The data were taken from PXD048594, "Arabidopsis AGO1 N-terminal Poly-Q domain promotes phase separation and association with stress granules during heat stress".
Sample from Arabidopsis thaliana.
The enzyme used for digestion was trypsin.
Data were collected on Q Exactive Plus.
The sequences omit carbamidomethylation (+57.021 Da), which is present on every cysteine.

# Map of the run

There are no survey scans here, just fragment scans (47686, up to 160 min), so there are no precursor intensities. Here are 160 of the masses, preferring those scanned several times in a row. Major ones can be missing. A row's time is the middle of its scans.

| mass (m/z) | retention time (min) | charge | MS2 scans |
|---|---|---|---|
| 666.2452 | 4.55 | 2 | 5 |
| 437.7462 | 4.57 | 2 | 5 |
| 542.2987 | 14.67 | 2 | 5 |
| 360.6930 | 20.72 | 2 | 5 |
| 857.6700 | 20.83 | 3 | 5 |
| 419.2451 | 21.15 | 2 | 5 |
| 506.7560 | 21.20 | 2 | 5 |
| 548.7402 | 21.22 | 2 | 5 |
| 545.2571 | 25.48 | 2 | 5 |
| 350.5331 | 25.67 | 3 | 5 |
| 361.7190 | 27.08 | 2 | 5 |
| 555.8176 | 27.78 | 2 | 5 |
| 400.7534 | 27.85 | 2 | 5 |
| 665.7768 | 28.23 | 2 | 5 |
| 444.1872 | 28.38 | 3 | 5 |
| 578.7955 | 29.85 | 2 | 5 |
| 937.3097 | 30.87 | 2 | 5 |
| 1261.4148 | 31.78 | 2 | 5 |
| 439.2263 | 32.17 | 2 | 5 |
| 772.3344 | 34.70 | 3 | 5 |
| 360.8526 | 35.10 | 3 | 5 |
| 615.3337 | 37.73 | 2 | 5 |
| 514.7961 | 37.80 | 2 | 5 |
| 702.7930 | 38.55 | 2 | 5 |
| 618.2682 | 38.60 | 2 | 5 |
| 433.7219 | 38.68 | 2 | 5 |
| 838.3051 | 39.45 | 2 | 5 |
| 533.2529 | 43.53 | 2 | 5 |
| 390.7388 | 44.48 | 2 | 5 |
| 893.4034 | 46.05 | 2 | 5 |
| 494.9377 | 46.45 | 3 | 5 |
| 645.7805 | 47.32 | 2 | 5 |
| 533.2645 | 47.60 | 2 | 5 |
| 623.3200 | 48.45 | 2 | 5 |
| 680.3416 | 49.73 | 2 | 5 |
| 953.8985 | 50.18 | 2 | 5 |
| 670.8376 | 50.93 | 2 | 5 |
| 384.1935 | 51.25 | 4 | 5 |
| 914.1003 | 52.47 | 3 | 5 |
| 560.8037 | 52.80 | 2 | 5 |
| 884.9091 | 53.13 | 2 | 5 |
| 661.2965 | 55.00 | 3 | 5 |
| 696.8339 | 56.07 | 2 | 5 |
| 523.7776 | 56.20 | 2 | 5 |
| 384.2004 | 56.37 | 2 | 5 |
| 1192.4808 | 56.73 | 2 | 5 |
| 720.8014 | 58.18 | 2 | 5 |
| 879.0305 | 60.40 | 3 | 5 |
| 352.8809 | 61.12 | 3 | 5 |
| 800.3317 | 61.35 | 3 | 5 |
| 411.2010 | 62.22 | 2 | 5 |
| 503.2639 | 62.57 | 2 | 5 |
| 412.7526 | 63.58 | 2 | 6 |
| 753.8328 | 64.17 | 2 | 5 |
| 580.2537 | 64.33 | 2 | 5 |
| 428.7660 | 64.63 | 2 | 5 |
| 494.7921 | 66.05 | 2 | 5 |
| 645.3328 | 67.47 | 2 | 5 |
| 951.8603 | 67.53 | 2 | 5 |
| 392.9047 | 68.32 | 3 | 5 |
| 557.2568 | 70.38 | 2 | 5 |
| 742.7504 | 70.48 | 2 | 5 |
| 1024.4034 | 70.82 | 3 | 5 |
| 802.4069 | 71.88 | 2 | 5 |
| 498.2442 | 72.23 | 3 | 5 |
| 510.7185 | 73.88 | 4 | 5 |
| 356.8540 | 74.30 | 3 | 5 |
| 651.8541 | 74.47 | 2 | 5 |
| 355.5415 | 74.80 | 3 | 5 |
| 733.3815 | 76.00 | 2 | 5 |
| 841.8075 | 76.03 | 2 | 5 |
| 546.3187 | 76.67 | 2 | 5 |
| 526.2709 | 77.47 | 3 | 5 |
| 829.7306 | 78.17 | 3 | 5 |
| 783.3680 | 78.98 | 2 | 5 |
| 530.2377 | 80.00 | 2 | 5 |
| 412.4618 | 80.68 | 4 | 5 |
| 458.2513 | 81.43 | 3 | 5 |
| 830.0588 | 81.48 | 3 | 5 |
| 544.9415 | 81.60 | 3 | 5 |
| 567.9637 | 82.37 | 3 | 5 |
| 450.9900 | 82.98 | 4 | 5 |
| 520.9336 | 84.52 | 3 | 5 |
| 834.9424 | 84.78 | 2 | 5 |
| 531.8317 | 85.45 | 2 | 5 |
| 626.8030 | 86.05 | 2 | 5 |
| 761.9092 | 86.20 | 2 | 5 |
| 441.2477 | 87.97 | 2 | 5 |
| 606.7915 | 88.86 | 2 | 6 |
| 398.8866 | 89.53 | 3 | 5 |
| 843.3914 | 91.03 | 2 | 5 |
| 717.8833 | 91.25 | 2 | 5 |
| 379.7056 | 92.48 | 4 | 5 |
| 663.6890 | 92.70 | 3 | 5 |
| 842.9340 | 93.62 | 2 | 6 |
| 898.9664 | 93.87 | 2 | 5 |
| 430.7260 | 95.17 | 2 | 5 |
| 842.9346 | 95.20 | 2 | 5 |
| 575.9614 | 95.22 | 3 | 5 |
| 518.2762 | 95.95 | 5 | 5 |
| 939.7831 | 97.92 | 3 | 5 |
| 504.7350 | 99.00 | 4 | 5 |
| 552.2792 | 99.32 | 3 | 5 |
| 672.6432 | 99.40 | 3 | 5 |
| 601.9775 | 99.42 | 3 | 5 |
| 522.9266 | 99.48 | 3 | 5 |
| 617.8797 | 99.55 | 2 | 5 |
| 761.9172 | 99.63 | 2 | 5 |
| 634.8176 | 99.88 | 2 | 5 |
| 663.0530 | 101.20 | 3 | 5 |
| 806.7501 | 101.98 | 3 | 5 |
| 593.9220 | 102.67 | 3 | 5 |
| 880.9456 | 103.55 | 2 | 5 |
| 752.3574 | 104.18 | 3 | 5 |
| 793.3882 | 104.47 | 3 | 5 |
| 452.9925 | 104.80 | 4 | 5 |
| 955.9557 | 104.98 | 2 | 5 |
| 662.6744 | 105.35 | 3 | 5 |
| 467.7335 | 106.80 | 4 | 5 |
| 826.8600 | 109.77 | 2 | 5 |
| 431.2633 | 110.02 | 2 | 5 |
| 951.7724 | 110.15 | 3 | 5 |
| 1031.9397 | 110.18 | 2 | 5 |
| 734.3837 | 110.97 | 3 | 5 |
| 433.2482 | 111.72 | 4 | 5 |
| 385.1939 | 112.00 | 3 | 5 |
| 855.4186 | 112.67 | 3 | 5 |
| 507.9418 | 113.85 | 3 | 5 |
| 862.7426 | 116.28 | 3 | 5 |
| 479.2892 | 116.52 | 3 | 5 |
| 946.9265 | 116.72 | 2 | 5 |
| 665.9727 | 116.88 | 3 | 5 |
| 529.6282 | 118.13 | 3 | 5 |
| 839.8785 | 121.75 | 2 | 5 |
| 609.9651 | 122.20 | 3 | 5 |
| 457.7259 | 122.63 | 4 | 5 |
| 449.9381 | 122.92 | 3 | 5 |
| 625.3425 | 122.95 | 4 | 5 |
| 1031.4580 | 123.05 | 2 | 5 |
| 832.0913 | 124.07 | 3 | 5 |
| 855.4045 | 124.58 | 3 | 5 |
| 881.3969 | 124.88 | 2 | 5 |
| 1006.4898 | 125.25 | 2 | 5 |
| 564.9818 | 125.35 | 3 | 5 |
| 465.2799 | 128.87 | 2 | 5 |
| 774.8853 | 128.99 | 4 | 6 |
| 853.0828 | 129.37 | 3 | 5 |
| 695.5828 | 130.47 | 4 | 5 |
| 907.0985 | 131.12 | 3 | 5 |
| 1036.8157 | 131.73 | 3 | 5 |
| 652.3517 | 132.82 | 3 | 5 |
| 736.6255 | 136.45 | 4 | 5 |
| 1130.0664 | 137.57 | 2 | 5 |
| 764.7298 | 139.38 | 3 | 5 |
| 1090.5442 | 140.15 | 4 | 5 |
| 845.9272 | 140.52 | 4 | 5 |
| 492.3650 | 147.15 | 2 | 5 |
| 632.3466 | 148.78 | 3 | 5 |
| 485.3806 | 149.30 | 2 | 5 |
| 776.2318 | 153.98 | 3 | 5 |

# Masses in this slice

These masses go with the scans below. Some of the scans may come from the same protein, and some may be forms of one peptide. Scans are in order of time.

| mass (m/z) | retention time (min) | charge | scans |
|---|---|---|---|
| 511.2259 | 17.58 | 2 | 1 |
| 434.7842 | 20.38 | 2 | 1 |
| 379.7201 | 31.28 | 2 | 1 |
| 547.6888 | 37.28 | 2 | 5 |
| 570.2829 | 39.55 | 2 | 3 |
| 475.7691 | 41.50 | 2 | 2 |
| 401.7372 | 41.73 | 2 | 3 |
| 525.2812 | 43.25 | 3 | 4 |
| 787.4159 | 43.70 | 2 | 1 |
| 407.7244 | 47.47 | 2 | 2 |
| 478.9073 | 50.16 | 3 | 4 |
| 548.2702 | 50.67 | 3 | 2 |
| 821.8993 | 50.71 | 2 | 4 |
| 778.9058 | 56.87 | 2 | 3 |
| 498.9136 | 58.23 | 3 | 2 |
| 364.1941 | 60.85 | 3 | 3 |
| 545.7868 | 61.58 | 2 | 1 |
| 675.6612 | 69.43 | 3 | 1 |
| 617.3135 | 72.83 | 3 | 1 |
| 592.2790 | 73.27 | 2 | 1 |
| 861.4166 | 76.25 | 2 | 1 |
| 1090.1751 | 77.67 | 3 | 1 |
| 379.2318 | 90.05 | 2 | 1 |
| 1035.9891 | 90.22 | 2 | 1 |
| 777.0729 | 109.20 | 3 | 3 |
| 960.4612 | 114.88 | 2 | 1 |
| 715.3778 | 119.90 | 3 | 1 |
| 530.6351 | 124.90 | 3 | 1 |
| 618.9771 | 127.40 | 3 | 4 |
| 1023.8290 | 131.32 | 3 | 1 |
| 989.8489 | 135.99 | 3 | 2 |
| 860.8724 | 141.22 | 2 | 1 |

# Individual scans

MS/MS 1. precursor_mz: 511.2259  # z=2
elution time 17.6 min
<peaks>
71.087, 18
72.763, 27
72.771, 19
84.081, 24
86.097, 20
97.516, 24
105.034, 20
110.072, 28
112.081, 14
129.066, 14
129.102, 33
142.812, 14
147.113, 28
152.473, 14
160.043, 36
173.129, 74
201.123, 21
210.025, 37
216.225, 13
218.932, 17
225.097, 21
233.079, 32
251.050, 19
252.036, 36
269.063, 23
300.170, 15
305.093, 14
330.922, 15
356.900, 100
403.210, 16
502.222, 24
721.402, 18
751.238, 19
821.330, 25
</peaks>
Proposed sequence: unknown

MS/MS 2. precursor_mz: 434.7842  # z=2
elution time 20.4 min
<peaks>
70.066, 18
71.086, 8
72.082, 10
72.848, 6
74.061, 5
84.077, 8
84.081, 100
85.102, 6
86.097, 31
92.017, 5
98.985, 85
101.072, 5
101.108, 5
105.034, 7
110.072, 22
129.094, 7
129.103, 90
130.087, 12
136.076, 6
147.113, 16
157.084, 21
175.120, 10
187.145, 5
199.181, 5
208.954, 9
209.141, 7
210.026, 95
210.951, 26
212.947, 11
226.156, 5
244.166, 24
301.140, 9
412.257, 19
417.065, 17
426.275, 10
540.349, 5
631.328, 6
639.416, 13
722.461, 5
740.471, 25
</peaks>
Proposed sequence: KTVKPAPK
ID confidence: 99%
Alternatives: nothing close
From: Large ribosomal subunit protein uL18z (RPL5A, Q8LBI1)
Interpreted peaks:
  147.113 y1
  244.166 y2
  412.257 y4
  540.349 y5
  639.416 y6
  740.471 y7
  722.461 b7
  129.103 y1-H2O
  130.087 y1-NH3
  226.156 y2-H2O
  101.108 a1
  426.275 prec-NH3++
  70.066 P immonium
  72.082 V immonium
  74.061 T immonium
  84.081 K-NH3 immonium

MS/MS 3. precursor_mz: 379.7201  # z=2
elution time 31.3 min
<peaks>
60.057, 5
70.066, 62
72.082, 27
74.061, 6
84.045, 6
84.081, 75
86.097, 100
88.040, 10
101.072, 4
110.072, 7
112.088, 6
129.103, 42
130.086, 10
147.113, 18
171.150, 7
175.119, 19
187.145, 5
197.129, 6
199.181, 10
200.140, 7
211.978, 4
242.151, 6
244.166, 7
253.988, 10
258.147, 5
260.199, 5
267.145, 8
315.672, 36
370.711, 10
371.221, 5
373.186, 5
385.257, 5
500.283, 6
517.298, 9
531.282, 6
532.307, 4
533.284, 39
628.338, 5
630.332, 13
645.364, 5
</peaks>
Proposed sequence: not identified

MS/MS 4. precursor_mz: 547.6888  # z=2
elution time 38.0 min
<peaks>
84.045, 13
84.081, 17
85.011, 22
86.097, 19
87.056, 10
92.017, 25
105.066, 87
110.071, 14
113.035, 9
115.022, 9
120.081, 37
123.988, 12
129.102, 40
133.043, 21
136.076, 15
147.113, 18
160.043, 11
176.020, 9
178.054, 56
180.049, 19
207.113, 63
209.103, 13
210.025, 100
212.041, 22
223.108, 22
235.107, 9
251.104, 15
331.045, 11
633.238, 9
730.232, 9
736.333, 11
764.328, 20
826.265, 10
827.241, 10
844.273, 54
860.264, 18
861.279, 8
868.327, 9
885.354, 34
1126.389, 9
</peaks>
Proposed sequence: no peptide assigned

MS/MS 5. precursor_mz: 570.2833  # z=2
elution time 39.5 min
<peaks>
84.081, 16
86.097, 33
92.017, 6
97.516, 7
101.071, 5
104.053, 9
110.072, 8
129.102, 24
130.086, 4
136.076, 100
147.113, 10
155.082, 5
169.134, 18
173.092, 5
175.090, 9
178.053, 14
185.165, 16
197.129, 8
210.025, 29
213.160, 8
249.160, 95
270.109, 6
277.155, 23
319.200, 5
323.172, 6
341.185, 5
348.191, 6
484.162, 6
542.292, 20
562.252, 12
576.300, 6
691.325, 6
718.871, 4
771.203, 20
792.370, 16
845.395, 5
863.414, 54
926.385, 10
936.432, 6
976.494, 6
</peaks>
Proposed sequence: YLATDQEATK
ID confidence: 99%
Alternatives: nothing close
From: F19P19.12 protein (F19P19.12, P93818)
Interpreted peaks:
  147.113 y1
  319.200 y3
  576.300 y5
  691.325 y6
  792.370 y7
  863.414 y8
  976.494 y9
  277.155 b2
  348.191 b3
  129.102 y1-H2O
  130.086 y1-NH3
  845.395 y8-H2O
  249.160 a2
  155.082 int AT-H2O
  173.092 int AT
  84.081 K-NH3 immonium
  86.097 L/I immonium
  101.071 Q immonium
  136.076 Y immonium

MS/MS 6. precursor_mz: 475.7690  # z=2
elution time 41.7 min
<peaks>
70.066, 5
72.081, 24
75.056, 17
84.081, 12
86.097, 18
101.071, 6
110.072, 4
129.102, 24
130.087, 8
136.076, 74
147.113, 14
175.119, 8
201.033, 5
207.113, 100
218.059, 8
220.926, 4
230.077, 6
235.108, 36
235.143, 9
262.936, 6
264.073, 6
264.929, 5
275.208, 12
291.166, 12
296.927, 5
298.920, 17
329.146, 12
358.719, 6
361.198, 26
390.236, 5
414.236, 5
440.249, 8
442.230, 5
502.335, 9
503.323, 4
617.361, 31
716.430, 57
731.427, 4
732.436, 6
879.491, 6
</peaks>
Proposed sequence: AYVDNLKK
ID confidence: 99%
Alternatives: nothing close
From: Superoxide dismutase [Fe] 1, chloroplastic (FSD1, P21276)
Interpreted peaks:
  147.113 y1
  275.208 y2
  502.335 y4
  617.361 y5
  716.430 y6
  358.719 y6++
  879.491 y7
  440.249 y7++
  235.108 b2
  129.102 y1-H2O
  130.087 y1-NH3
  207.113 a2
  230.077 int DN
  329.146 int VDN
  442.230 int VDNL
  72.081 V immonium
  84.081 K-NH3 immonium
  86.097 L/I immonium
  136.076 Y immonium
Probably co-isolated: GCEVIVSGK, 2+, precursor 474.74. Ions: b2 218.059, y3 291.166, y4 390.236, y5 503.323, y7 731.427

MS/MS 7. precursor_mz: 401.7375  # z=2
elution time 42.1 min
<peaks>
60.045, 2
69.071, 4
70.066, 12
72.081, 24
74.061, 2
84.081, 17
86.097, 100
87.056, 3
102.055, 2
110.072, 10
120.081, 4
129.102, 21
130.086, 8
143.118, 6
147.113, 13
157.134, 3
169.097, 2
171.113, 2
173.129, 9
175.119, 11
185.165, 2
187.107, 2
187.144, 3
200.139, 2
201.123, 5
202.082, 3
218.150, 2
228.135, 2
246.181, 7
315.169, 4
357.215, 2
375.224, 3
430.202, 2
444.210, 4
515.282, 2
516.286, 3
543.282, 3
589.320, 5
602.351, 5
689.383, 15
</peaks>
Proposed sequence: ISNIEVK
ID confidence: 90%
Alternatives: nothing close
From: COP1-interactive protein 1 (CIP1, F4JZY1)
Interpreted peaks:
  147.113 y1
  246.181 y2
  375.224 y3
  602.351 y5
  689.383 y6
  201.123 b2
  315.169 b3
  129.102 y1-H2O
  130.086 y1-NH3
  357.215 y3-H2O
  173.129 a2
  200.139 int NI-CO
  202.082 int SN
  228.135 int NI
  444.210 int SNIE
  60.045 S immonium
  72.081 V immonium
  84.081 K-NH3 immonium
  86.097 L/I immonium
  87.056 N immonium
  102.055 E immonium

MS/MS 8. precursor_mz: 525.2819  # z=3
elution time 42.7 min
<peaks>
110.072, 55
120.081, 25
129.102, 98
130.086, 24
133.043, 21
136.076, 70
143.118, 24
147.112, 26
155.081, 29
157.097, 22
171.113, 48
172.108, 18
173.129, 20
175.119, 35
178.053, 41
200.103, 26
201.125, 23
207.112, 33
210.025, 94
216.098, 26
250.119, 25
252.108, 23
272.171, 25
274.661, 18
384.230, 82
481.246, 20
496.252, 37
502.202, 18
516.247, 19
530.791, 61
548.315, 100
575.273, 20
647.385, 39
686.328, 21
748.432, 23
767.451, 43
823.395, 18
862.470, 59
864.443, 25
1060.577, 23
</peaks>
Proposed sequence: QAVTNPTNTVSGTKR
ID confidence: 99%
Alternatives: nothing close
From: Heat shock 70 kDa protein 10, mitochondrial (HSP70-10, Q9LDZ0)
Interpreted peaks:
  175.119 y1
  548.315 y5
  274.661 y5++
  647.385 y6
  748.432 y7
  862.470 y8
  1060.577 y10
  530.791 y10++
  200.103 b2
  496.252 b5-H2O
  172.108 a2

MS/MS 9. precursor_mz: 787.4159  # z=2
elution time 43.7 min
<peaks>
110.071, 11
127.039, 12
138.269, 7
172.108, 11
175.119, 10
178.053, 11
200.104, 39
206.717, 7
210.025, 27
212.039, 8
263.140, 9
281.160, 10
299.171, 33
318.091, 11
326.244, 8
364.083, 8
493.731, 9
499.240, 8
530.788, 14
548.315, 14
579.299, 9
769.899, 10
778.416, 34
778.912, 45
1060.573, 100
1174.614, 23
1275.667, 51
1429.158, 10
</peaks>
Same neutral mass as scan 8, at another charge. Shared peaks include scan 8's b2, y1, y5, y10 and y10++.
Proposed sequence: QAVTNPTNTVSGTKR
ID confidence: 90%
Alternatives: nothing close
From: Heat shock 70 kDa protein 10, mitochondrial (HSP70-10, Q9LDZ0)
Interpreted peaks:
  175.119 y1
  548.315 y5
  1060.573 y10
  530.788 y10++
  1174.614 y11
  1275.667 y12
  200.104 b2
  299.171 b3
  579.299 y11-NH3++
  281.160 b3-H2O
  172.108 a2
  778.416 prec-H2O++
  778.912 prec-H2O++ isotope

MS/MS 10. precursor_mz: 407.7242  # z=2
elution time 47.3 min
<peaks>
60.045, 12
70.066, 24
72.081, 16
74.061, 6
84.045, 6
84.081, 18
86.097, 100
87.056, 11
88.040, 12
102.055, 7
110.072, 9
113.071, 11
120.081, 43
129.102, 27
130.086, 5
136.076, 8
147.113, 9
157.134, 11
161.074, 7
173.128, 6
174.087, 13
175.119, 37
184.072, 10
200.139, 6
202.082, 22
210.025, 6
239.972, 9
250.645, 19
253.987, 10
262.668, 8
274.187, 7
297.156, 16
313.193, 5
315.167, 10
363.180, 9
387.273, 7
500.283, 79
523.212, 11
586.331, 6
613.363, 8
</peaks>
Proposed sequence: unassigned

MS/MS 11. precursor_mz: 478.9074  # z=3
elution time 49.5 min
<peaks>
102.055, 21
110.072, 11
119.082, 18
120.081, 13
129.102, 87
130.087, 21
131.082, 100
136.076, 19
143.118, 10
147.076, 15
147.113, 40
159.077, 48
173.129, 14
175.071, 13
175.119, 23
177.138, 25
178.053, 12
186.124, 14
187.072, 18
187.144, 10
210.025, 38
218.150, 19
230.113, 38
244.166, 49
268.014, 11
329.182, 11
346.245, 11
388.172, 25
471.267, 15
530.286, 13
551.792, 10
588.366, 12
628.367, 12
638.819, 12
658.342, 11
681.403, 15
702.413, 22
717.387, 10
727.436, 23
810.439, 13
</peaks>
Proposed sequence: SASSGDDLNEIKAK
ID confidence: 99%
Alternatives: nothing close
From: Heat shock 70 kDa protein 10, mitochondrial (HSP70-10, Q9LDZ0)
Interpreted peaks:
  147.113 y1
  218.150 y2
  346.245 y3
  588.366 y5
  702.413 y6
  551.792 y10++
  638.819 y12++
  159.077 b2
  129.102 y1-H2O
  130.087 y1-NH3
  131.082 a2
  102.055 E immonium

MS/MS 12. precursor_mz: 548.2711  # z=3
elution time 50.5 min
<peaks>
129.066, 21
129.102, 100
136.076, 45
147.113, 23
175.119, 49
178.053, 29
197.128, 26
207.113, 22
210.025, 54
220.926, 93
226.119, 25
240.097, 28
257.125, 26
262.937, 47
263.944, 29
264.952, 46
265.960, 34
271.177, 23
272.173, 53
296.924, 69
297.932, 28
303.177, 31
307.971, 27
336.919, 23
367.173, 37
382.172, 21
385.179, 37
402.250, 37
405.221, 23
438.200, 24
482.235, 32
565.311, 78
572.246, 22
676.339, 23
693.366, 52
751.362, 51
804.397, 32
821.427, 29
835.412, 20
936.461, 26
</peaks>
Proposed sequence: QQQPPQDQQYVQR
ID confidence: 99%
Alternatives: nothing close
From: DEAD-box ATP-dependent RNA helicase 12 (RH12, Q9M2E0)
Interpreted peaks:
  175.119 y1
  303.177 y2
  402.250 y3
  565.311 y4
  693.366 y5
  821.427 y6
  936.461 y7
  257.125 b2
  385.179 b3
  482.235 b4
  676.339 y5-NH3
  804.397 y6-NH3
  240.097 b2-NH3
  367.173 b3-H2O
  438.200 int PPQD
  136.076 Y immonium

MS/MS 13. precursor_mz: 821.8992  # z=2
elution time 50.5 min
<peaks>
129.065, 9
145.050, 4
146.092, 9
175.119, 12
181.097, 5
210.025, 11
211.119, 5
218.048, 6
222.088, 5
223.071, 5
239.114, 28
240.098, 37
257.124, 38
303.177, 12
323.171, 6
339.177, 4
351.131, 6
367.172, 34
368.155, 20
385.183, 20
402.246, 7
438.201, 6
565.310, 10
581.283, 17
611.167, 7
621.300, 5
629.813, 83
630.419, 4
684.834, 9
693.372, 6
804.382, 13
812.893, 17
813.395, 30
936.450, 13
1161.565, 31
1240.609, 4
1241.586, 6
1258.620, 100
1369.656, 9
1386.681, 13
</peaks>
Same neutral mass as scan 12, in a different charge state and at about the same time. Recurring here: that scan's b2, b3, y1, y2, y3, y4, y5 and y7.
Proposed sequence: QQQPPQDQQYVQR
ID confidence: 99%
Alternatives: nothing close
From: DEAD-box ATP-dependent RNA helicase 12 (RH12, Q9M2E0)
Interpreted peaks:
  175.119 y1
  303.177 y2
  402.246 y3
  565.310 y4
  693.372 y5
  936.450 y7
  1161.565 y9
  581.283 y9++
  1258.620 y10
  629.813 y10++
  1386.681 y11
  257.124 b2
  385.183 b3
  1240.609 y10-H2O
  1241.586 y10-NH3
  621.300 y10-NH3++
  1369.656 y11-NH3
  684.834 y11-H2O++
  239.114 b2-H2O
  240.098 b2-NH3
  367.172 b3-H2O
  368.155 b3-NH3
  812.893 prec-H2O++
  323.171 int QPP
  438.201 int PPQD
  813.395 prec-H2O++ isotope

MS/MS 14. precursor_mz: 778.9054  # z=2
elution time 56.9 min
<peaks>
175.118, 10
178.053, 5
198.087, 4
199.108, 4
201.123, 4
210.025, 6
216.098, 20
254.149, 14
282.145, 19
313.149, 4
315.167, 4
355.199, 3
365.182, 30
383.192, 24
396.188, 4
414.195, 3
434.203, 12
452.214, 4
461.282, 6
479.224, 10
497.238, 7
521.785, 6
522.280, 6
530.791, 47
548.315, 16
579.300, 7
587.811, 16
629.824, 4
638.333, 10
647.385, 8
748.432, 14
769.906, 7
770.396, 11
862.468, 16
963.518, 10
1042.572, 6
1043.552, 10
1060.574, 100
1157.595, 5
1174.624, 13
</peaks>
Compared with scan 9, the neutral mass is about 17.02 Da lighter. The peaks in common include scan 9's y1, y5, y10, y10++ and y11. Shifted by that mass: that scan's b3 to 282.145.
Proposed sequence: [-17.0265]-QAVTNPTNTVSGTKR
ID confidence: 99%
Alternatives: nothing close
From: Heat shock 70 kDa protein 10, mitochondrial (HSP70-10, Q9LDZ0)
Interpreted peaks:
  175.118 y1
  461.282 y4
  548.315 y5
  647.385 y6
  748.432 y7
  862.468 y8
  963.518 y9
  1060.574 y10
  530.791 y10++
  1174.624 y11
  587.811 y11++
  638.333 y12++
  282.145 b3
  383.192 b4
  497.238 b5
  1042.572 y10-H2O
  1043.552 y10-NH3
  521.785 y10-H2O++
  522.280 y10-NH3++
  1157.595 y11-NH3
  579.300 y11-NH3++
  629.824 y12-NH3++
  365.182 b4-H2O
  479.224 b5-H2O
  254.149 a3
  355.199 a4
  769.906 prec-H2O++
  770.396 prec-NH3++
  198.087 int TN-H2O
  199.108 int PT
  201.123 int VT
  216.098 int TN
  313.149 int TNP
  315.167 int VTN
  414.195 int TNPT

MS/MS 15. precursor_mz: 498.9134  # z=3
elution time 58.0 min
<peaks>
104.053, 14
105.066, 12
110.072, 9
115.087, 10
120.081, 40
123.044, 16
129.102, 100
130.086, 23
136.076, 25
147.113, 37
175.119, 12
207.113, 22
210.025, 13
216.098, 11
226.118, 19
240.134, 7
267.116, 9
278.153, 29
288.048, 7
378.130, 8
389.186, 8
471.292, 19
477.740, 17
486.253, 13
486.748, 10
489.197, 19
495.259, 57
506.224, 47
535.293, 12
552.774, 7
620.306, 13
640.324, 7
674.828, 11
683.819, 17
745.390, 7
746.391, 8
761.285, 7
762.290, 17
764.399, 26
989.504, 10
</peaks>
Proposed sequence: KFDDPQTQKEMK
ID confidence: 99%
Alternatives: nothing close
From: Heat shock 70 kDa protein 10, mitochondrial (HSP70-10, Q9LDZ0)
Interpreted peaks:
  147.113 y1
  278.153 y2
  535.293 y4
  764.399 y6
  989.504 y8
  495.259 y8++
  552.774 y9++
  683.819 y11++
  506.224 b4
  129.102 y1-H2O
  130.086 y1-NH3
  389.186 y3-H2O
  746.391 y6-H2O
  486.253 y8-H2O++
  486.748 y8-NH3++
  489.197 b4-NH3
  226.118 int PQ
  378.130 int FDD
  104.053 M immonium
  120.081 F immonium

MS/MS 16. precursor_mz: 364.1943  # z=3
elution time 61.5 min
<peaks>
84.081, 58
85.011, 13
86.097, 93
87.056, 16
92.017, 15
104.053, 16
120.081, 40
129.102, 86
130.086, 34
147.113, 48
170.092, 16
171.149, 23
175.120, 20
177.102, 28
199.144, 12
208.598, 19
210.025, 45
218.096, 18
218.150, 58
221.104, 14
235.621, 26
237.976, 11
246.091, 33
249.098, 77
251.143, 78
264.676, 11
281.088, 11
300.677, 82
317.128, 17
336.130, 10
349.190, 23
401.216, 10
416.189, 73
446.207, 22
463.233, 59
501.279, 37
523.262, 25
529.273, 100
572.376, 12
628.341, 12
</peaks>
Proposed sequence: SGRDLVNMAK
ID confidence: 99%
Alternatives: nothing close
From: rRNA 2'-O-methyltransferase fibrillarin 1 (FIB1, Q9FEF8) (or a close relative)
Interpreted peaks:
  147.113 y1
  218.150 y2
  349.190 y3
  463.233 y4
  416.189 b4
  208.598 b4++
  529.273 b5
  628.341 b6
  129.102 y1-H2O
  130.086 y1-NH3
  446.207 y4-NH3
  501.279 a5
  317.128 int NMA
  84.081 K-NH3 immonium
  86.097 L/I immonium
  87.056 N immonium
  104.053 M immonium

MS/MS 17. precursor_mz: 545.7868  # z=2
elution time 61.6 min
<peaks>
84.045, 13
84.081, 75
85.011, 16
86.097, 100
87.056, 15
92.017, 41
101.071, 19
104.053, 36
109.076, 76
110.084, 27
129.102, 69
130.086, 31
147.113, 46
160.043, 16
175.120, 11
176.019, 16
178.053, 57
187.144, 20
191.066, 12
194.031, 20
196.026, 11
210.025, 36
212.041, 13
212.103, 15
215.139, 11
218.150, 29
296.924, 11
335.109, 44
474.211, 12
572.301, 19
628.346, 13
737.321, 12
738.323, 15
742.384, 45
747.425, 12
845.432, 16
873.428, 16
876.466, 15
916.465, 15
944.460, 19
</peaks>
Same neutral mass as scan 16, at another charge and at about the same time. Recurring here: scan 16's b6, y1 and y2.
Proposed sequence: SGRDLVNMAK
ID confidence: 90%
Alternatives: nothing close
From: rRNA 2'-O-methyltransferase fibrillarin 1 (FIB1, Q9FEF8) (or a close relative)
Interpreted peaks:
  147.113 y1
  218.150 y2
  628.346 b6
  742.384 b7
  873.428 b8
  944.460 b9
  129.102 y1-H2O
  130.086 y1-NH3
  845.432 a8
  916.465 a9
  84.081 K-NH3 immonium
  86.097 L/I immonium
  87.056 N immonium
  104.053 M immonium

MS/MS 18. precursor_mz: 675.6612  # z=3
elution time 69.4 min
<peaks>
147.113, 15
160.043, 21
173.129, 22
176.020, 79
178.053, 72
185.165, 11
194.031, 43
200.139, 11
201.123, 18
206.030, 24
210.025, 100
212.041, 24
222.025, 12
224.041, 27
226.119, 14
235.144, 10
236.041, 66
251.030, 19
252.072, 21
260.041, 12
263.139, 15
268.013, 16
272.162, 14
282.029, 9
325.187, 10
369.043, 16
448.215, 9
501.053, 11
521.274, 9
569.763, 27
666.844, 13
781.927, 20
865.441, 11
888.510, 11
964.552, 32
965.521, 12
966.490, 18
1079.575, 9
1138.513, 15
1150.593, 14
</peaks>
Proposed sequence: unassigned

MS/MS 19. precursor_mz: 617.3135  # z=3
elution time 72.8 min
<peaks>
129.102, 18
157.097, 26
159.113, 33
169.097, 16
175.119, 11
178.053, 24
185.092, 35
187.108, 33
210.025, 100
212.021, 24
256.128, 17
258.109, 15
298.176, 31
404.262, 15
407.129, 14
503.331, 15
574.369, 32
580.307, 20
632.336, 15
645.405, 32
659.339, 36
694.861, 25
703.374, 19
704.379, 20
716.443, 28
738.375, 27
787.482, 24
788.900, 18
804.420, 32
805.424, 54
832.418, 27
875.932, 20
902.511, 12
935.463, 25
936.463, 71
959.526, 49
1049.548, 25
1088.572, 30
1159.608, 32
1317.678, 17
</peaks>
Proposed sequence: VSSTSASAAEGDAAAAVTRK
ID confidence: 99%
Alternatives: nothing close
From: UPF0540 protein At1g62000 (At1g62000, Q39168)
Interpreted peaks:
  404.262 y3
  503.331 y4
  574.369 y5
  645.405 y6
  716.443 y7
  787.482 y8
  902.511 y9
  959.526 y10
  1088.572 y11
  1159.608 y12
  580.307 y12++
  1317.678 y14
  659.339 y14++
  694.861 y15++
  738.375 y16++
  788.900 y17++
  832.418 y18++
  875.932 y19++
  187.108 b2
  129.102 y1-H2O
  169.097 b2-H2O
  256.128 b3-H2O
  159.113 a2
  258.109 int AEG
Probably co-isolated: SPIMTATDVAAR, 2+, precursor 616.82. Ions: y1 175.119, b2 185.092, b3 298.176, y6 632.336, y7 703.374, y8 804.420, y9 935.463

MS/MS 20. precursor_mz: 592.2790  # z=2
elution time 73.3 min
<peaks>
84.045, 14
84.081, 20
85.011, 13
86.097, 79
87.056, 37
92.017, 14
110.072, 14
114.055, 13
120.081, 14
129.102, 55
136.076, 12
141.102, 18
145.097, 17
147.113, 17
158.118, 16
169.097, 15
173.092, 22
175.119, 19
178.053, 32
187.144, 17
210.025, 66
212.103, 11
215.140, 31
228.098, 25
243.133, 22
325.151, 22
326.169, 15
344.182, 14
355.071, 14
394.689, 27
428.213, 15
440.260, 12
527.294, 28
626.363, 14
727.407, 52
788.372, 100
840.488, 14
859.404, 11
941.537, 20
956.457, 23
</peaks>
Proposed sequence: [+42.0106]-ANPAPNLECR
ID confidence: 99%
Alternatives: nothing close
From: Eukaryotic translation initiation factor 2 subunit alpha (EIF2A, Q9FE78)
Interpreted peaks:
  175.119 y1
  788.372 y6
  394.689 y6++
  859.404 y7
  956.457 y8
  114.055 b1
  228.098 b2
  325.151 b3
  84.045 E-H2O immonium
  86.097 L/I immonium
  87.056 N immonium

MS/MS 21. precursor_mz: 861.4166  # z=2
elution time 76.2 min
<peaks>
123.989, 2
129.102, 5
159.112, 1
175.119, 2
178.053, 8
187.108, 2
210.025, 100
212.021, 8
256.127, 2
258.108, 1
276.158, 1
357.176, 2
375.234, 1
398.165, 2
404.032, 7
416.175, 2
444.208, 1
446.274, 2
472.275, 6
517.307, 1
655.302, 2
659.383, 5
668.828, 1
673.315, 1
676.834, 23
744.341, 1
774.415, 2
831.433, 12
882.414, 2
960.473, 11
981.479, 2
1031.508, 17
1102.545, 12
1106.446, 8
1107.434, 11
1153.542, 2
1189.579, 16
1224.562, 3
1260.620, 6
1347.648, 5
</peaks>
Against scan 19, this peptide measures about 128.10 Da lighter. Recurring here: scan 19's b2. Moved by the same mass: that scan's y4 to 375.234 (y3 here), y5 to 446.274 (y4 here), y6 to 517.307 (y5 here), y8 to 659.383 (y7 here), y9 to 774.415 (y8 here).
Proposed sequence: VSSTSASAAEGDAAAAVTR
ID confidence: 99%
Alternatives: nothing close
From: UPF0540 protein At1g62000 (At1g62000, Q39168)
Interpreted peaks:
  175.119 y1
  375.234 y3
  446.274 y4
  517.307 y5
  659.383 y7
  774.415 y8
  831.433 y9
  960.473 y10
  1031.508 y11
  1102.545 y12
  1189.579 y13
  1260.620 y14
  1347.648 y15
  187.108 b2
  256.127 b3-H2O
  357.176 b4-H2O
  444.208 b5-H2O
  673.315 b8-H2O
  744.341 b9-H2O
  159.112 a2
  258.108 int AEG

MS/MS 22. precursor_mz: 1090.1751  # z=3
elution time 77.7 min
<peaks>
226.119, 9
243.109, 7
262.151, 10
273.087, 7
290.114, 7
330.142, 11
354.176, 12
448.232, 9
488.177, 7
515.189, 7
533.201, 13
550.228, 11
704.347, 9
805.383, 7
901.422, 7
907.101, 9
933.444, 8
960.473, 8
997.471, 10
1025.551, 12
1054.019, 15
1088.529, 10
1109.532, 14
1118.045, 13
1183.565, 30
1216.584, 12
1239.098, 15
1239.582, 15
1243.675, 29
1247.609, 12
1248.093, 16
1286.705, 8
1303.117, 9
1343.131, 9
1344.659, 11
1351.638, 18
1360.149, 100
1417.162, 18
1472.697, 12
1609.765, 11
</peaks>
Proposed sequence: GYSQNPQQMQLQQQHQQQQQQQQWSR
ID confidence: 99%
Alternatives: nothing close
From: DEAD-box ATP-dependent RNA helicase 12 (RH12, Q9M2E0)
Interpreted peaks:
  262.151 y2
  448.232 y3
  704.347 y5
  960.473 y7
  1088.529 y8
  1216.584 y9
  1344.659 y10
  1472.697 y11
  1609.765 y12
  805.383 y12++
  933.444 y14++
  997.471 y15++
  1054.019 y16++
  1118.045 y17++
  1183.565 y18++
  1247.609 y19++
  1360.149 y21++
  1417.162 y22++
  550.228 b5
  1109.532 y17-NH3++
  1239.098 y19-NH3++
  1303.117 y20-NH3++
  1351.638 y21-NH3++
  290.114 b3-H2O
  533.201 b5-NH3
  226.119 int PQ
  243.109 int QN
  330.142 int SQN
  354.176 int PQQ

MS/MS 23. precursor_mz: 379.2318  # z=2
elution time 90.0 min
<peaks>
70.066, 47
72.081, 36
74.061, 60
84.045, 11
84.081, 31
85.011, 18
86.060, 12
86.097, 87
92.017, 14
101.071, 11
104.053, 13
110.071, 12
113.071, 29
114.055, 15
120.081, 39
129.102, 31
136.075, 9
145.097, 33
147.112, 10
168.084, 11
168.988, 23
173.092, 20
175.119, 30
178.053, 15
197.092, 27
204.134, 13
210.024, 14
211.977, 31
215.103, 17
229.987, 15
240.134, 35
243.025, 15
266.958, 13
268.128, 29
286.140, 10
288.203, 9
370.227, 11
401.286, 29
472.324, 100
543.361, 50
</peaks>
Proposed sequence: [+42.0106]-ATAALLR
ID confidence: 99%
Alternatives: nothing close
From: Heat shock 70 kDa protein 10, mitochondrial (HSP70-10, Q9LDZ0) (or a close relative)
Interpreted peaks:
  175.119 y1
  288.203 y2
  401.286 y3
  472.324 y4
  543.361 y5
  114.055 b1
  215.103 b2
  286.140 b3
  197.092 b2-H2O
  268.128 b3-H2O
  86.060 a1
  370.227 prec-H2O++
  145.097 int TA-CO
  173.092 int TA
  74.061 T immonium
  86.097 L/I immonium

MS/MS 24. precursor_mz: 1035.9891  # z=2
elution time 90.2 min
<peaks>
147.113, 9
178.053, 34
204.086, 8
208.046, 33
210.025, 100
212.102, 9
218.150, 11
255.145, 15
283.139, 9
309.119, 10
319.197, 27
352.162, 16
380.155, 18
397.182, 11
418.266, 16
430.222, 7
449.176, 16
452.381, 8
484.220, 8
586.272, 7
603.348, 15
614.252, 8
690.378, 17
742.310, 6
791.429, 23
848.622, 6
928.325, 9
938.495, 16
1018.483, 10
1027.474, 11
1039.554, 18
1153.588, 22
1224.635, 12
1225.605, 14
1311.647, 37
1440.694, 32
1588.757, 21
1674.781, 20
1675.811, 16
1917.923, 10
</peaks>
Proposed sequence: GPGANSFESANTFTSGQVTAK
ID confidence: 99%
Alternatives: nothing close
From: UPF0540 protein At1g62000 (At1g62000, Q39168)
Interpreted peaks:
  147.113 y1
  218.150 y2
  319.197 y3
  418.266 y4
  603.348 y6
  690.378 y7
  791.429 y8
  938.495 y9
  1039.554 y10
  1153.588 y11
  1224.635 y12
  1311.647 y13
  1440.694 y14
  1674.781 y16
  212.102 b3
  283.139 b4
  397.182 b5
  484.220 b6
  380.155 b5-NH3
  614.252 b7-NH3
  742.310 b8-H2O
  255.145 a4
  1027.474 prec-NH3++

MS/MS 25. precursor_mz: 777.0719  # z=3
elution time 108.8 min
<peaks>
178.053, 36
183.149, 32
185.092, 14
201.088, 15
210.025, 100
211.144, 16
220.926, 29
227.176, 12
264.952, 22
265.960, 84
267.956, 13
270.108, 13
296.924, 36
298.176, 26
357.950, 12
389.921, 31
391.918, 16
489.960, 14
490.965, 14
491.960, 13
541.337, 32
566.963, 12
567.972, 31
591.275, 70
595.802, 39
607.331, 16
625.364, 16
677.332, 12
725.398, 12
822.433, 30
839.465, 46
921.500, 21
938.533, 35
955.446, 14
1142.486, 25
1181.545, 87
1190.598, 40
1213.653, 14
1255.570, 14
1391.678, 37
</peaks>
Proposed sequence: [+42.0106]-ASLKVPSNVPLPEDDAEQLHK
ID confidence: 90%
Alternatives: nothing close
From: Annexin D2 (ANN2, Q9XEE2)
Interpreted peaks:
  725.398 y6
  955.446 y8
  1181.545 y10
  591.275 y10++
  1391.678 y12
  201.088 b2
  541.337 b5
  839.465 b8
  938.533 b9
  822.433 b8-NH3
  921.500 b9-NH3

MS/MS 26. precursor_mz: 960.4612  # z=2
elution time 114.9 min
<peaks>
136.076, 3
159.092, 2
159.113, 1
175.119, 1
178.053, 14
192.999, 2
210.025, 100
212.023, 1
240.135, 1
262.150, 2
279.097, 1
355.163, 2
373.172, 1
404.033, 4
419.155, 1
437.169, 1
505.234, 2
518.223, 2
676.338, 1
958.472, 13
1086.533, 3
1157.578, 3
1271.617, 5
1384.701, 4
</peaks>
Proposed sequence: YDGTVINAQPWGLGGESR
ID confidence: 90%
Alternatives: nothing close
From: Uncharacterized protein (Q9FMY0)
Interpreted peaks:
  175.119 y1
  262.150 y2
  505.234 y5
  958.472 y9
  1086.533 y10
  1157.578 y11
  1271.617 y12
  1384.701 y13
  279.097 b2
  437.169 b4
  419.155 b4-H2O
  518.223 b5-H2O
  373.172 int DGTV
  136.076 Y immonium
  159.092 W immonium

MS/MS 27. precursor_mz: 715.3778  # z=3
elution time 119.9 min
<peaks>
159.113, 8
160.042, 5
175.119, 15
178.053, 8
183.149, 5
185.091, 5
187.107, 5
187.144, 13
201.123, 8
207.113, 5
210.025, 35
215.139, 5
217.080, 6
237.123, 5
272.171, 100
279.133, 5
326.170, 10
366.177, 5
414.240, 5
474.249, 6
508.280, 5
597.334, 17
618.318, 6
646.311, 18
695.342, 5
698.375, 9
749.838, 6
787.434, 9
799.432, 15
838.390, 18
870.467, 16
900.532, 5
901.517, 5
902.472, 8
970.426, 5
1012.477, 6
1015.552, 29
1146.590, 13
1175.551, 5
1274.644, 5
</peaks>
Proposed sequence: ISGRPLYLDMQATTPIDPR
ID confidence: 99%
Alternatives: nothing close
From: Cysteine desulfurase, mitochondrial (NIFS1, O49543)
Interpreted peaks:
  175.119 y1
  272.171 y2
  597.334 y5
  698.375 y6
  799.432 y7
  870.467 y8
  201.123 b2
  414.240 b4
  787.434 b7
  900.532 b8
  1015.552 b9
  508.280 b9++
  1146.590 b10
  1274.644 b11
  326.170 int PID

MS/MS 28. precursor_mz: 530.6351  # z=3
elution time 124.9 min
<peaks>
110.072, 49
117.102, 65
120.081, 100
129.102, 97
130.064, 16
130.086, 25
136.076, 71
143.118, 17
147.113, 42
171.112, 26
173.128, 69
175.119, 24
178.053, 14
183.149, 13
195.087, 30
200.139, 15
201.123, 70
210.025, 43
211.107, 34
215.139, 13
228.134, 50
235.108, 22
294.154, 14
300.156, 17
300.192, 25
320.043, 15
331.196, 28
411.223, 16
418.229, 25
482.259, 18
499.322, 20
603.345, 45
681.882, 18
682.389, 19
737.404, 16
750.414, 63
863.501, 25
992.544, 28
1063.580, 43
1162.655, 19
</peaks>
Proposed sequence: VQSIVAEIFGKSPSK
ID confidence: 99%
Alternatives: nothing close
From: Heat shock 70 kDa protein 10, mitochondrial (HSP70-10, Q9LDZ0)
Interpreted peaks:
  147.113 y1
  331.196 y3
  418.229 y4
  603.345 y6
  750.414 y7
  863.501 y8
  992.544 y9
  1063.580 y10
  1162.655 y11
  681.882 y13++
  228.134 b2
  129.102 y1-H2O
  130.086 y1-NH3
  737.404 y14-NH3++
  211.107 b2-NH3
  411.223 b4-NH3
  200.139 a2
  143.118 int VA-CO
  171.112 int VA
  173.128 int SI-CO
  201.123 int SI
  300.156 int VAE
  300.192 int SIV
  120.081 F immonium
  682.389 y13++ isotope

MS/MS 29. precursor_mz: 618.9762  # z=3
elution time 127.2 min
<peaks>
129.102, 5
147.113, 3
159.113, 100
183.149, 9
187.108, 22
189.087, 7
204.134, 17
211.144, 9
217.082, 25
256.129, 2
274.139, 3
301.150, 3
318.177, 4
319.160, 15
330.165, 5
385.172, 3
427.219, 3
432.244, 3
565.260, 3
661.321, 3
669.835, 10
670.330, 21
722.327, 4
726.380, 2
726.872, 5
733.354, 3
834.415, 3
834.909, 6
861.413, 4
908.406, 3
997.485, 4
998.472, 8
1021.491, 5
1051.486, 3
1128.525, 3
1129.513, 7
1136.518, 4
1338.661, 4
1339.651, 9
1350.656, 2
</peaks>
Proposed sequence: SVSELPIMHQDWLN[+0.9840]GK
ID confidence: 99%
Alternatives: nothing close
Interpreted peaks:
  147.113 y1
  204.134 y2
  319.160 y3
  432.244 y4
  733.354 y6
  861.413 y7
  998.472 y8
  1129.513 y9
  565.260 y9++
  1339.651 y11
  670.330 y11++
  726.872 y12++
  834.909 y14++
  187.108 b2
  274.139 b3
  129.102 y1-H2O
  301.150 y5-NH3++
  661.321 y11-H2O++
  256.129 b3-H2O
  385.172 b4-H2O
  159.113 a2
  183.149 int LP-CO
  189.087 int SE-CO
  211.144 int LP
  217.082 int SE
  330.165 int SEL
  427.219 int SELP
  722.327 int PIMHQD

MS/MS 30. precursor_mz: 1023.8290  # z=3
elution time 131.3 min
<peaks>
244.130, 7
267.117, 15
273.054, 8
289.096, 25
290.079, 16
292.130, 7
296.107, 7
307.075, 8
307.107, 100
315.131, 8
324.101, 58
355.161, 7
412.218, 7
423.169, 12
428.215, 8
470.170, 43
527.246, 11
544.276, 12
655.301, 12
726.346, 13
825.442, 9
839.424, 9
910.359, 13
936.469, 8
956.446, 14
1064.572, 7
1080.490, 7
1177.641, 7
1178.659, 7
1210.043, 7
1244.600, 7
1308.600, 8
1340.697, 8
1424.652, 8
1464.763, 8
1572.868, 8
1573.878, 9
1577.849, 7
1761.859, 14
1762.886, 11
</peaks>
Proposed sequence: MYQTEQELGTEIKPIPSNIDQAIYCQ
ID confidence: 60%
Alternatives: none of these, 40%
From: DEAD-box ATP-dependent RNA helicase 12 (RH12, Q9M2E0), if the peptide is right
Interpreted peaks:
  307.107 y2
  470.170 y3
  423.169 b3
  910.359 b7
  1761.859 b15
  289.096 y2-H2O
  290.079 y2-NH3
  936.469 y16-NH3++
  267.117 a2
  292.130 int YQ
  296.107 int YC-CO
  315.131 int DQA
  324.101 int YC
  412.218 int IPSN
  428.215 int QELG
  527.246 int PSNID
  655.301 int PSNIDQ

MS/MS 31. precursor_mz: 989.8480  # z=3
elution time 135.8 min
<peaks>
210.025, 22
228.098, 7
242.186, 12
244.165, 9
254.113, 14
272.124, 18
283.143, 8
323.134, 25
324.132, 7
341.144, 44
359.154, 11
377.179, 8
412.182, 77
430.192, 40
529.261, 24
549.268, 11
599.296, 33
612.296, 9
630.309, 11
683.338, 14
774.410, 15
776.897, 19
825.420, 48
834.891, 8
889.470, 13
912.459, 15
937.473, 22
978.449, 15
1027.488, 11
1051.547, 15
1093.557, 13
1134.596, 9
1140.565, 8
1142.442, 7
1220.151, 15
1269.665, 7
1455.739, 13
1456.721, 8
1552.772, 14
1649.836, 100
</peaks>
Proposed sequence: [+42.0106]-AASSAVTANYVLKPPPFALDALEPHMSK
ID confidence: 99%
Alternatives: nothing close
From: Superoxide dismutase [Fe] 1, chloroplastic (FSD1, P21276)
Interpreted peaks:
  599.296 y5
  912.459 y8
  1027.488 y9
  1140.565 y10
  1455.739 y13
  1552.772 y14
  776.897 y14++
  1649.836 y15
  825.420 y15++
  889.470 y16++
  1220.151 y22++
  1269.665 y23++
  272.124 b3
  359.154 b4
  430.192 b5
  529.261 b6
  630.309 b7
  978.449 b10
  254.113 b3-H2O
  341.144 b4-H2O
  412.182 b5-H2O
  612.296 b7-H2O
  683.338 b8-H2O
  242.186 int LK
  377.179 int NYV

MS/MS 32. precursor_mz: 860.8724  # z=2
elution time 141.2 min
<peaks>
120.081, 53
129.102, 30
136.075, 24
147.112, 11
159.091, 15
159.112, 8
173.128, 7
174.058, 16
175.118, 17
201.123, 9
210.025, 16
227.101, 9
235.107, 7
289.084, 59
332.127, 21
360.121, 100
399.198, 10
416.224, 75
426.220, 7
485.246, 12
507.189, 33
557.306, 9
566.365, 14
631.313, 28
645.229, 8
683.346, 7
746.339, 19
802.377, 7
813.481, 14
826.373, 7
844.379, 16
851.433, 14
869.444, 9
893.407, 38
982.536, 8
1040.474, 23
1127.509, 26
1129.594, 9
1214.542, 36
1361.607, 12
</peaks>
Proposed sequence: [+42.0106]-MDAFSSFFDSQPGSR
ID confidence: 90%
Alternatives: nothing close
From: Bax inhibitor 1 (BI-1, Q9LD45)
Interpreted peaks:
  175.118 y1
  416.224 y4
  631.313 y6
  746.339 y7
  893.407 y8
  1040.474 y9
  1127.509 y10
  1214.542 y11
  1361.607 y12
  174.058 b1
  289.084 b2
  360.121 b3
  507.189 b4
  399.198 y4-NH3
  332.127 a3
  235.107 int FS
  120.081 F immonium

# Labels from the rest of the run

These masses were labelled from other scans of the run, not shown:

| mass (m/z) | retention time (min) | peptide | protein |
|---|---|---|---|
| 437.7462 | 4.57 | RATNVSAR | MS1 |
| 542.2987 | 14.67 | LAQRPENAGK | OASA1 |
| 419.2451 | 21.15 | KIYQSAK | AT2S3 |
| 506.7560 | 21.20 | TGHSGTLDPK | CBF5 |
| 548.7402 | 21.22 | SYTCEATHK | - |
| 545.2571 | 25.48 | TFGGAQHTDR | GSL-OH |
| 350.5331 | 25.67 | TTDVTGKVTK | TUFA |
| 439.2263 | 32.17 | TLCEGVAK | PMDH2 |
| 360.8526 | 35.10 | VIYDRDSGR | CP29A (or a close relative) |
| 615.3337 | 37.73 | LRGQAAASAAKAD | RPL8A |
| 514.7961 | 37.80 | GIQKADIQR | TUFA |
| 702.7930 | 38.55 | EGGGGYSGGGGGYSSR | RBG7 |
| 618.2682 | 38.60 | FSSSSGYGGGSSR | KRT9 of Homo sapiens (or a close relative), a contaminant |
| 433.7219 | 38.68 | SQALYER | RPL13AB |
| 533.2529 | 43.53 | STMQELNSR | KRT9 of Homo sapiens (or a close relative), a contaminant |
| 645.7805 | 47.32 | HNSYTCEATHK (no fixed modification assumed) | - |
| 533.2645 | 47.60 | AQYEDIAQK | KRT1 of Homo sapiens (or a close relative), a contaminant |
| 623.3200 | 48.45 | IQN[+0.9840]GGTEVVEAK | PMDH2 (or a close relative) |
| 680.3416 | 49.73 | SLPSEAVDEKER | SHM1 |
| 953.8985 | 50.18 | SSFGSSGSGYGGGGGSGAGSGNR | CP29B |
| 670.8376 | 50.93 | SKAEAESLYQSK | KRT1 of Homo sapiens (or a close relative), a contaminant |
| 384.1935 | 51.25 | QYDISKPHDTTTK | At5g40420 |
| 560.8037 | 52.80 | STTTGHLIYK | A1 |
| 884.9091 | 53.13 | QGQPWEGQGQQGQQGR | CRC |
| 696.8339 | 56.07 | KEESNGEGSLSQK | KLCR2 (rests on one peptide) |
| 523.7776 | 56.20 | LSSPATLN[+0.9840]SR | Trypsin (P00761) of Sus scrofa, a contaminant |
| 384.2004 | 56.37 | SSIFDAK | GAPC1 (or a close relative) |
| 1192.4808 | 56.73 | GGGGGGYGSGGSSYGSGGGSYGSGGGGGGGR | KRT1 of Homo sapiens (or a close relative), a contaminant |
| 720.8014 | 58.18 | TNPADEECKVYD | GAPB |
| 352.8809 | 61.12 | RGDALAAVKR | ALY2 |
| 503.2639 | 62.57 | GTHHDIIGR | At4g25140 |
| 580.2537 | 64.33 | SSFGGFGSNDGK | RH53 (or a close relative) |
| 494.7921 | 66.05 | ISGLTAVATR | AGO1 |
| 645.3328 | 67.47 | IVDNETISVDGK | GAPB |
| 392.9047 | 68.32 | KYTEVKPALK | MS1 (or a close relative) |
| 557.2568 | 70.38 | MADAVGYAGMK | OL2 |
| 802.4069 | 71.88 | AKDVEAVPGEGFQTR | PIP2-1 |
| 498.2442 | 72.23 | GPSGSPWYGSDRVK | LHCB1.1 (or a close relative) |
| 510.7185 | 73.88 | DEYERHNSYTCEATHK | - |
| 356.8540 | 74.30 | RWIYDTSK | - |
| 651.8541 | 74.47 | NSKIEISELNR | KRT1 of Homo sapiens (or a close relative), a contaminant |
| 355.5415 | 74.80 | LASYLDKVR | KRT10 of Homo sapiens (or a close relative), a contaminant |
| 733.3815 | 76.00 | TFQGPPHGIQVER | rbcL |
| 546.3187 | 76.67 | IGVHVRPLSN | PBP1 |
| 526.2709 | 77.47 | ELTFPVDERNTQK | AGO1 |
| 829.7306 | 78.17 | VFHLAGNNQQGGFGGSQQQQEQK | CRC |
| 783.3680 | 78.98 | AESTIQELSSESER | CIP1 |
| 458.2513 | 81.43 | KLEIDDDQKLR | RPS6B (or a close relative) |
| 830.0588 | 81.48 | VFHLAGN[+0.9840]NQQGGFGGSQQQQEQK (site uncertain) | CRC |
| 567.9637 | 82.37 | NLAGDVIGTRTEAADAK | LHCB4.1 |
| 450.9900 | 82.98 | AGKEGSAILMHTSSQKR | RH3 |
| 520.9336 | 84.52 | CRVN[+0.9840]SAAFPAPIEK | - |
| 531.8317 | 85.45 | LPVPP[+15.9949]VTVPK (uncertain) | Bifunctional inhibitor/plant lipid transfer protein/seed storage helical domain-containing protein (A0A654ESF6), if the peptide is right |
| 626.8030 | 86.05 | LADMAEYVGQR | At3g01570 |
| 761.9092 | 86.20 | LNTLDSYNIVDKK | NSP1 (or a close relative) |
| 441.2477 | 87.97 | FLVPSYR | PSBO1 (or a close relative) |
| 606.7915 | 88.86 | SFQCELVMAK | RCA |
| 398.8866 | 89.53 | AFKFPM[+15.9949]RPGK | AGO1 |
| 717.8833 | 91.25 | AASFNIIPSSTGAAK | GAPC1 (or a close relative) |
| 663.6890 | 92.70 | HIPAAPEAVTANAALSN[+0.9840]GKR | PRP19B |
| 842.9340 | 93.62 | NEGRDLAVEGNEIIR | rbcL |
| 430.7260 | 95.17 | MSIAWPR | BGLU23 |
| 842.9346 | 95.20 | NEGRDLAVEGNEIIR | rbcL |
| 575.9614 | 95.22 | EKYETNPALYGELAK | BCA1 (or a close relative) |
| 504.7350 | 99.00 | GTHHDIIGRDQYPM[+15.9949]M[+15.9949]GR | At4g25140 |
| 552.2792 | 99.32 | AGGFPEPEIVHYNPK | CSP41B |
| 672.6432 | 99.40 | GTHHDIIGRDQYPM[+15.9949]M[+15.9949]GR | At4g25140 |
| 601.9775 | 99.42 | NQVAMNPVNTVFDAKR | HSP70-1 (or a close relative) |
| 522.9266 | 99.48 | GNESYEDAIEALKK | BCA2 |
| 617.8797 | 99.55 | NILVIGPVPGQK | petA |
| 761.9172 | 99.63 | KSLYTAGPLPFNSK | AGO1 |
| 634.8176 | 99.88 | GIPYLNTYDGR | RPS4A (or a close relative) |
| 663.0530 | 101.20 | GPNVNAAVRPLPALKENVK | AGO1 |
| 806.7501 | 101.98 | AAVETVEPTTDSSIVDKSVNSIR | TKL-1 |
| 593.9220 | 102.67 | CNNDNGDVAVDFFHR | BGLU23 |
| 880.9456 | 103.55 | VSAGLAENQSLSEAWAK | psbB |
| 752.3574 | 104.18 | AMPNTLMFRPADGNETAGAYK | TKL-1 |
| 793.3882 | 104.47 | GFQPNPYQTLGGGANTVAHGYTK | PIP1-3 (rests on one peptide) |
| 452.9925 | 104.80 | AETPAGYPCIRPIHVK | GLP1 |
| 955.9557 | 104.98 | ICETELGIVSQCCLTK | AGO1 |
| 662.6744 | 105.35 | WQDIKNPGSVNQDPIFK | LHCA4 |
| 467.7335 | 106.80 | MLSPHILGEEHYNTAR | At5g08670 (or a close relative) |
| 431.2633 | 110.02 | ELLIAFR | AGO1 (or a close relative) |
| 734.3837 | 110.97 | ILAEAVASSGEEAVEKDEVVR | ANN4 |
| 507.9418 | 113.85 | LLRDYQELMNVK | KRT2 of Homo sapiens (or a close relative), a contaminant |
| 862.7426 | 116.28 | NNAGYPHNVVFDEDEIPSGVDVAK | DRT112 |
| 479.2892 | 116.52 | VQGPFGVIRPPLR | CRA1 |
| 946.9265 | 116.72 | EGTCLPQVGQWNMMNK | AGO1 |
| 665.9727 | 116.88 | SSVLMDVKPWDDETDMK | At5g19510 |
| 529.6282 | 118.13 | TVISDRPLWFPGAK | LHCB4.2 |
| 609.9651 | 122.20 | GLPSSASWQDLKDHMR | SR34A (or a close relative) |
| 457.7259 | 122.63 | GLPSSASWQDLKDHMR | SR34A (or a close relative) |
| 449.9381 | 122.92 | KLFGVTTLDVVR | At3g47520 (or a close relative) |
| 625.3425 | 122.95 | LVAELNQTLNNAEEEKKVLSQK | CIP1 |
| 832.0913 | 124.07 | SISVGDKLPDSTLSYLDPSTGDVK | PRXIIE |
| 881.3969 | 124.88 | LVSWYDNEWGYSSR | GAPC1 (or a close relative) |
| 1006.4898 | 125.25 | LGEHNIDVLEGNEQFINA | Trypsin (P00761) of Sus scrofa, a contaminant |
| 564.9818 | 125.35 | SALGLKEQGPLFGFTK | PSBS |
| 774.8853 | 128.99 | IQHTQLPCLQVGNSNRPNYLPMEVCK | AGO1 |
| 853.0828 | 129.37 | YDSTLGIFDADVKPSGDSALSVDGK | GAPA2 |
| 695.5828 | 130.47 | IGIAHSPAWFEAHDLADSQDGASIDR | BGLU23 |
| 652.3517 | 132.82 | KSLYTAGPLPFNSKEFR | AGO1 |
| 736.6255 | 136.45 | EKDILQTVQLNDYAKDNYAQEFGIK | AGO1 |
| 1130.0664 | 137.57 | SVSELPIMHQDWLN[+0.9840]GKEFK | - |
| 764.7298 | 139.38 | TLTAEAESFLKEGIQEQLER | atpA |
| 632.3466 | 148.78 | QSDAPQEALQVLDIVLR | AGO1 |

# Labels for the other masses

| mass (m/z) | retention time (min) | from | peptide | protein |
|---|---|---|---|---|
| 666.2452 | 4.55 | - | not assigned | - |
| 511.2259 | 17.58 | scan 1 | not assigned | - |
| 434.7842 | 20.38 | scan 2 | KTVKPAPK | RPL5A |
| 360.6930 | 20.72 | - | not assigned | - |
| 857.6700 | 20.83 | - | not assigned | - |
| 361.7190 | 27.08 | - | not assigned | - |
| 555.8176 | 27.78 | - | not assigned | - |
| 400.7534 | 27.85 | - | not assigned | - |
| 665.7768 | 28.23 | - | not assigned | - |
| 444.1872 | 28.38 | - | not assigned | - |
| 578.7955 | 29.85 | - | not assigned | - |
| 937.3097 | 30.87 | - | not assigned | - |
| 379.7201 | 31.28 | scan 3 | not assigned | - |
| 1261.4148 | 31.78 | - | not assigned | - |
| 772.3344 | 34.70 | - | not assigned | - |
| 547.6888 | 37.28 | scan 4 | not assigned | - |
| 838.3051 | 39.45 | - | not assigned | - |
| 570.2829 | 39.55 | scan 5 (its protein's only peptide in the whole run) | YLATDQEATK | F19P19.12 (rests on one peptide) |
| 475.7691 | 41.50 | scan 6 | AYVDNLKK | FSD1 |
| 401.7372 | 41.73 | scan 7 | ISNIEVK | CIP1 |
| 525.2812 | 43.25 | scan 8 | QAVTNPTNTVSGTKR | HSP70-10 |
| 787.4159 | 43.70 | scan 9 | QAVTNPTNTVSGTKR | HSP70-10 |
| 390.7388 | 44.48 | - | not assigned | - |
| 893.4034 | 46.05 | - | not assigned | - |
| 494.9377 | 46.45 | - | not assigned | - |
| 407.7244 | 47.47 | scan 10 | not assigned | - |
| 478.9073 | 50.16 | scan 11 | SASSGDDLNEIKAK | HSP70-10 |
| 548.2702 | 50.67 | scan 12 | QQQPPQDQQYVQR | RH12 |
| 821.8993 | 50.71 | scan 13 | QQQPPQDQQYVQR | RH12 |
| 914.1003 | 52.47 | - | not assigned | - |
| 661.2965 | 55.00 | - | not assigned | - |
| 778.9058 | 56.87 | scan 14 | [-17.0265]-QAVTNPTNTVSGTKR | HSP70-10 |
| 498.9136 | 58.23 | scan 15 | KFDDPQTQKEMK | HSP70-10 |
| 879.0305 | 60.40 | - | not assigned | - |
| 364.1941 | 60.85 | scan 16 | SGRDLVNMAK | FIB1 (or a close relative) |
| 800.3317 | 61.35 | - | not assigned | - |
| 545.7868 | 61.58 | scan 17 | SGRDLVNMAK | FIB1 (or a close relative) |
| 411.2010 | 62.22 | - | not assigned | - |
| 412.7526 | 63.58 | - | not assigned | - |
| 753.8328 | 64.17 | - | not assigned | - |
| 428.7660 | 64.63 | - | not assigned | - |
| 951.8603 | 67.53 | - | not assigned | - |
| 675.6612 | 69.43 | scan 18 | not assigned | - |
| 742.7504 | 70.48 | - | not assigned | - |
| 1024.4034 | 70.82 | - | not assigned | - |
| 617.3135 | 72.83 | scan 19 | VSSTSASAAEGDAAAAVTRK | At1g62000 |
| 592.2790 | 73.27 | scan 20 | [+42.0106]-ANPAPNLECR | EIF2A |
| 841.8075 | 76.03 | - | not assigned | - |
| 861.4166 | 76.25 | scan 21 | VSSTSASAAEGDAAAAVTR | At1g62000 |
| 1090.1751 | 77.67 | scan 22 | GYSQNPQQMQLQQQHQQQQQQQQWSR | RH12 |
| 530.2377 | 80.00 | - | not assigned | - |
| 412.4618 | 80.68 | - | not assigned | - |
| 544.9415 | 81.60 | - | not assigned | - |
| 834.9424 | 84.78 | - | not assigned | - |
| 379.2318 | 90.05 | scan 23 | [+42.0106]-ATAALLR | HSP70-10 (or a close relative) |
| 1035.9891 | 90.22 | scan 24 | GPGANSFESANTFTSGQVTAK | At1g62000 |
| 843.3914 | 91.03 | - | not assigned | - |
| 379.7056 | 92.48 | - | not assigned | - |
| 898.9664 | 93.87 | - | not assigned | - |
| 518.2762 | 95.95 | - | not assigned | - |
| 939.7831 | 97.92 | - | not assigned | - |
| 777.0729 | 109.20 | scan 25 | [+42.0106]-ASLKVPSNVPLPEDDAEQLHK | ANN2 |
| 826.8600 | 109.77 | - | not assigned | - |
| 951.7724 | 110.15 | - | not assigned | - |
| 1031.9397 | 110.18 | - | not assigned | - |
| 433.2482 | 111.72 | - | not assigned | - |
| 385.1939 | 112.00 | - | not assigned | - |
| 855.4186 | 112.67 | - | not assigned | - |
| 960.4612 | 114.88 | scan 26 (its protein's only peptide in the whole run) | YDGTVINAQPWGLGGESR | Uncharacterized protein (Q9FMY0) (rests on one peptide) |
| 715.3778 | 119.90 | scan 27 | ISGRPLYLDMQATTPIDPR | NIFS1 |
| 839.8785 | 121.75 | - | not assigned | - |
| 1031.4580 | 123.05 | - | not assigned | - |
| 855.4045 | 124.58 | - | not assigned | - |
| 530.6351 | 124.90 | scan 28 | VQSIVAEIFGKSPSK | HSP70-10 |
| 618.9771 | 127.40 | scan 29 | SVSELPIMHQDWLN[+0.9840]GK | - |
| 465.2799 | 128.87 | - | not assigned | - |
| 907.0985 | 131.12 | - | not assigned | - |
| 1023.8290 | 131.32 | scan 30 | MYQTEQELGTEIKPIPSNIDQAIYCQ (uncertain) | RH12, if the peptide is right |
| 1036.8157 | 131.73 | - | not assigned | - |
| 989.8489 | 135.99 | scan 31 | [+42.0106]-AASSAVTANYVLKPPPFALDALEPHMSK | FSD1 |
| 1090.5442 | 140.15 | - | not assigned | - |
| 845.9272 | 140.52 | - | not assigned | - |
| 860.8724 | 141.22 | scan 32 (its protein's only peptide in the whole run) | [+42.0106]-MDAFSSFFDSQPGSR | BI-1 (rests on one peptide) |
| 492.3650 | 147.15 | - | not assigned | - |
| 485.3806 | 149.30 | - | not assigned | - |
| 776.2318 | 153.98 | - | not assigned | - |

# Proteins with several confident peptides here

- Scans 6 and 31: 2 peptides of Superoxide dismutase [Fe] 1, chloroplastic (FSD1, P21276). These scans cover residues 2-29 and 42-49 of its 212 residues.
- Scans 8, 9, 11, 14, 15, 23 and 28: 5 peptides of Heat shock 70 kDa protein 10, mitochondrial (HSP70-10, Q9LDZ0). These scans cover residues 2-8, 112-126, 131-142, 398-412 and 623-636 of its 682 residues. 1 of the peptides could also come from a close relative.
- Scans 12, 13 and 22: 2 peptides of DEAD-box ATP-dependent RNA helicase 12 (RH12, Q9M2E0). These scans cover residues 30-68 of its 498 residues. Scan 30 may belong here too.
- Scans 19, 21 and 24: 3 peptides of UPF0540 protein At1g62000 (At1g62000, Q39168). These scans cover residues 73-93 and 99-118 of its 148 residues.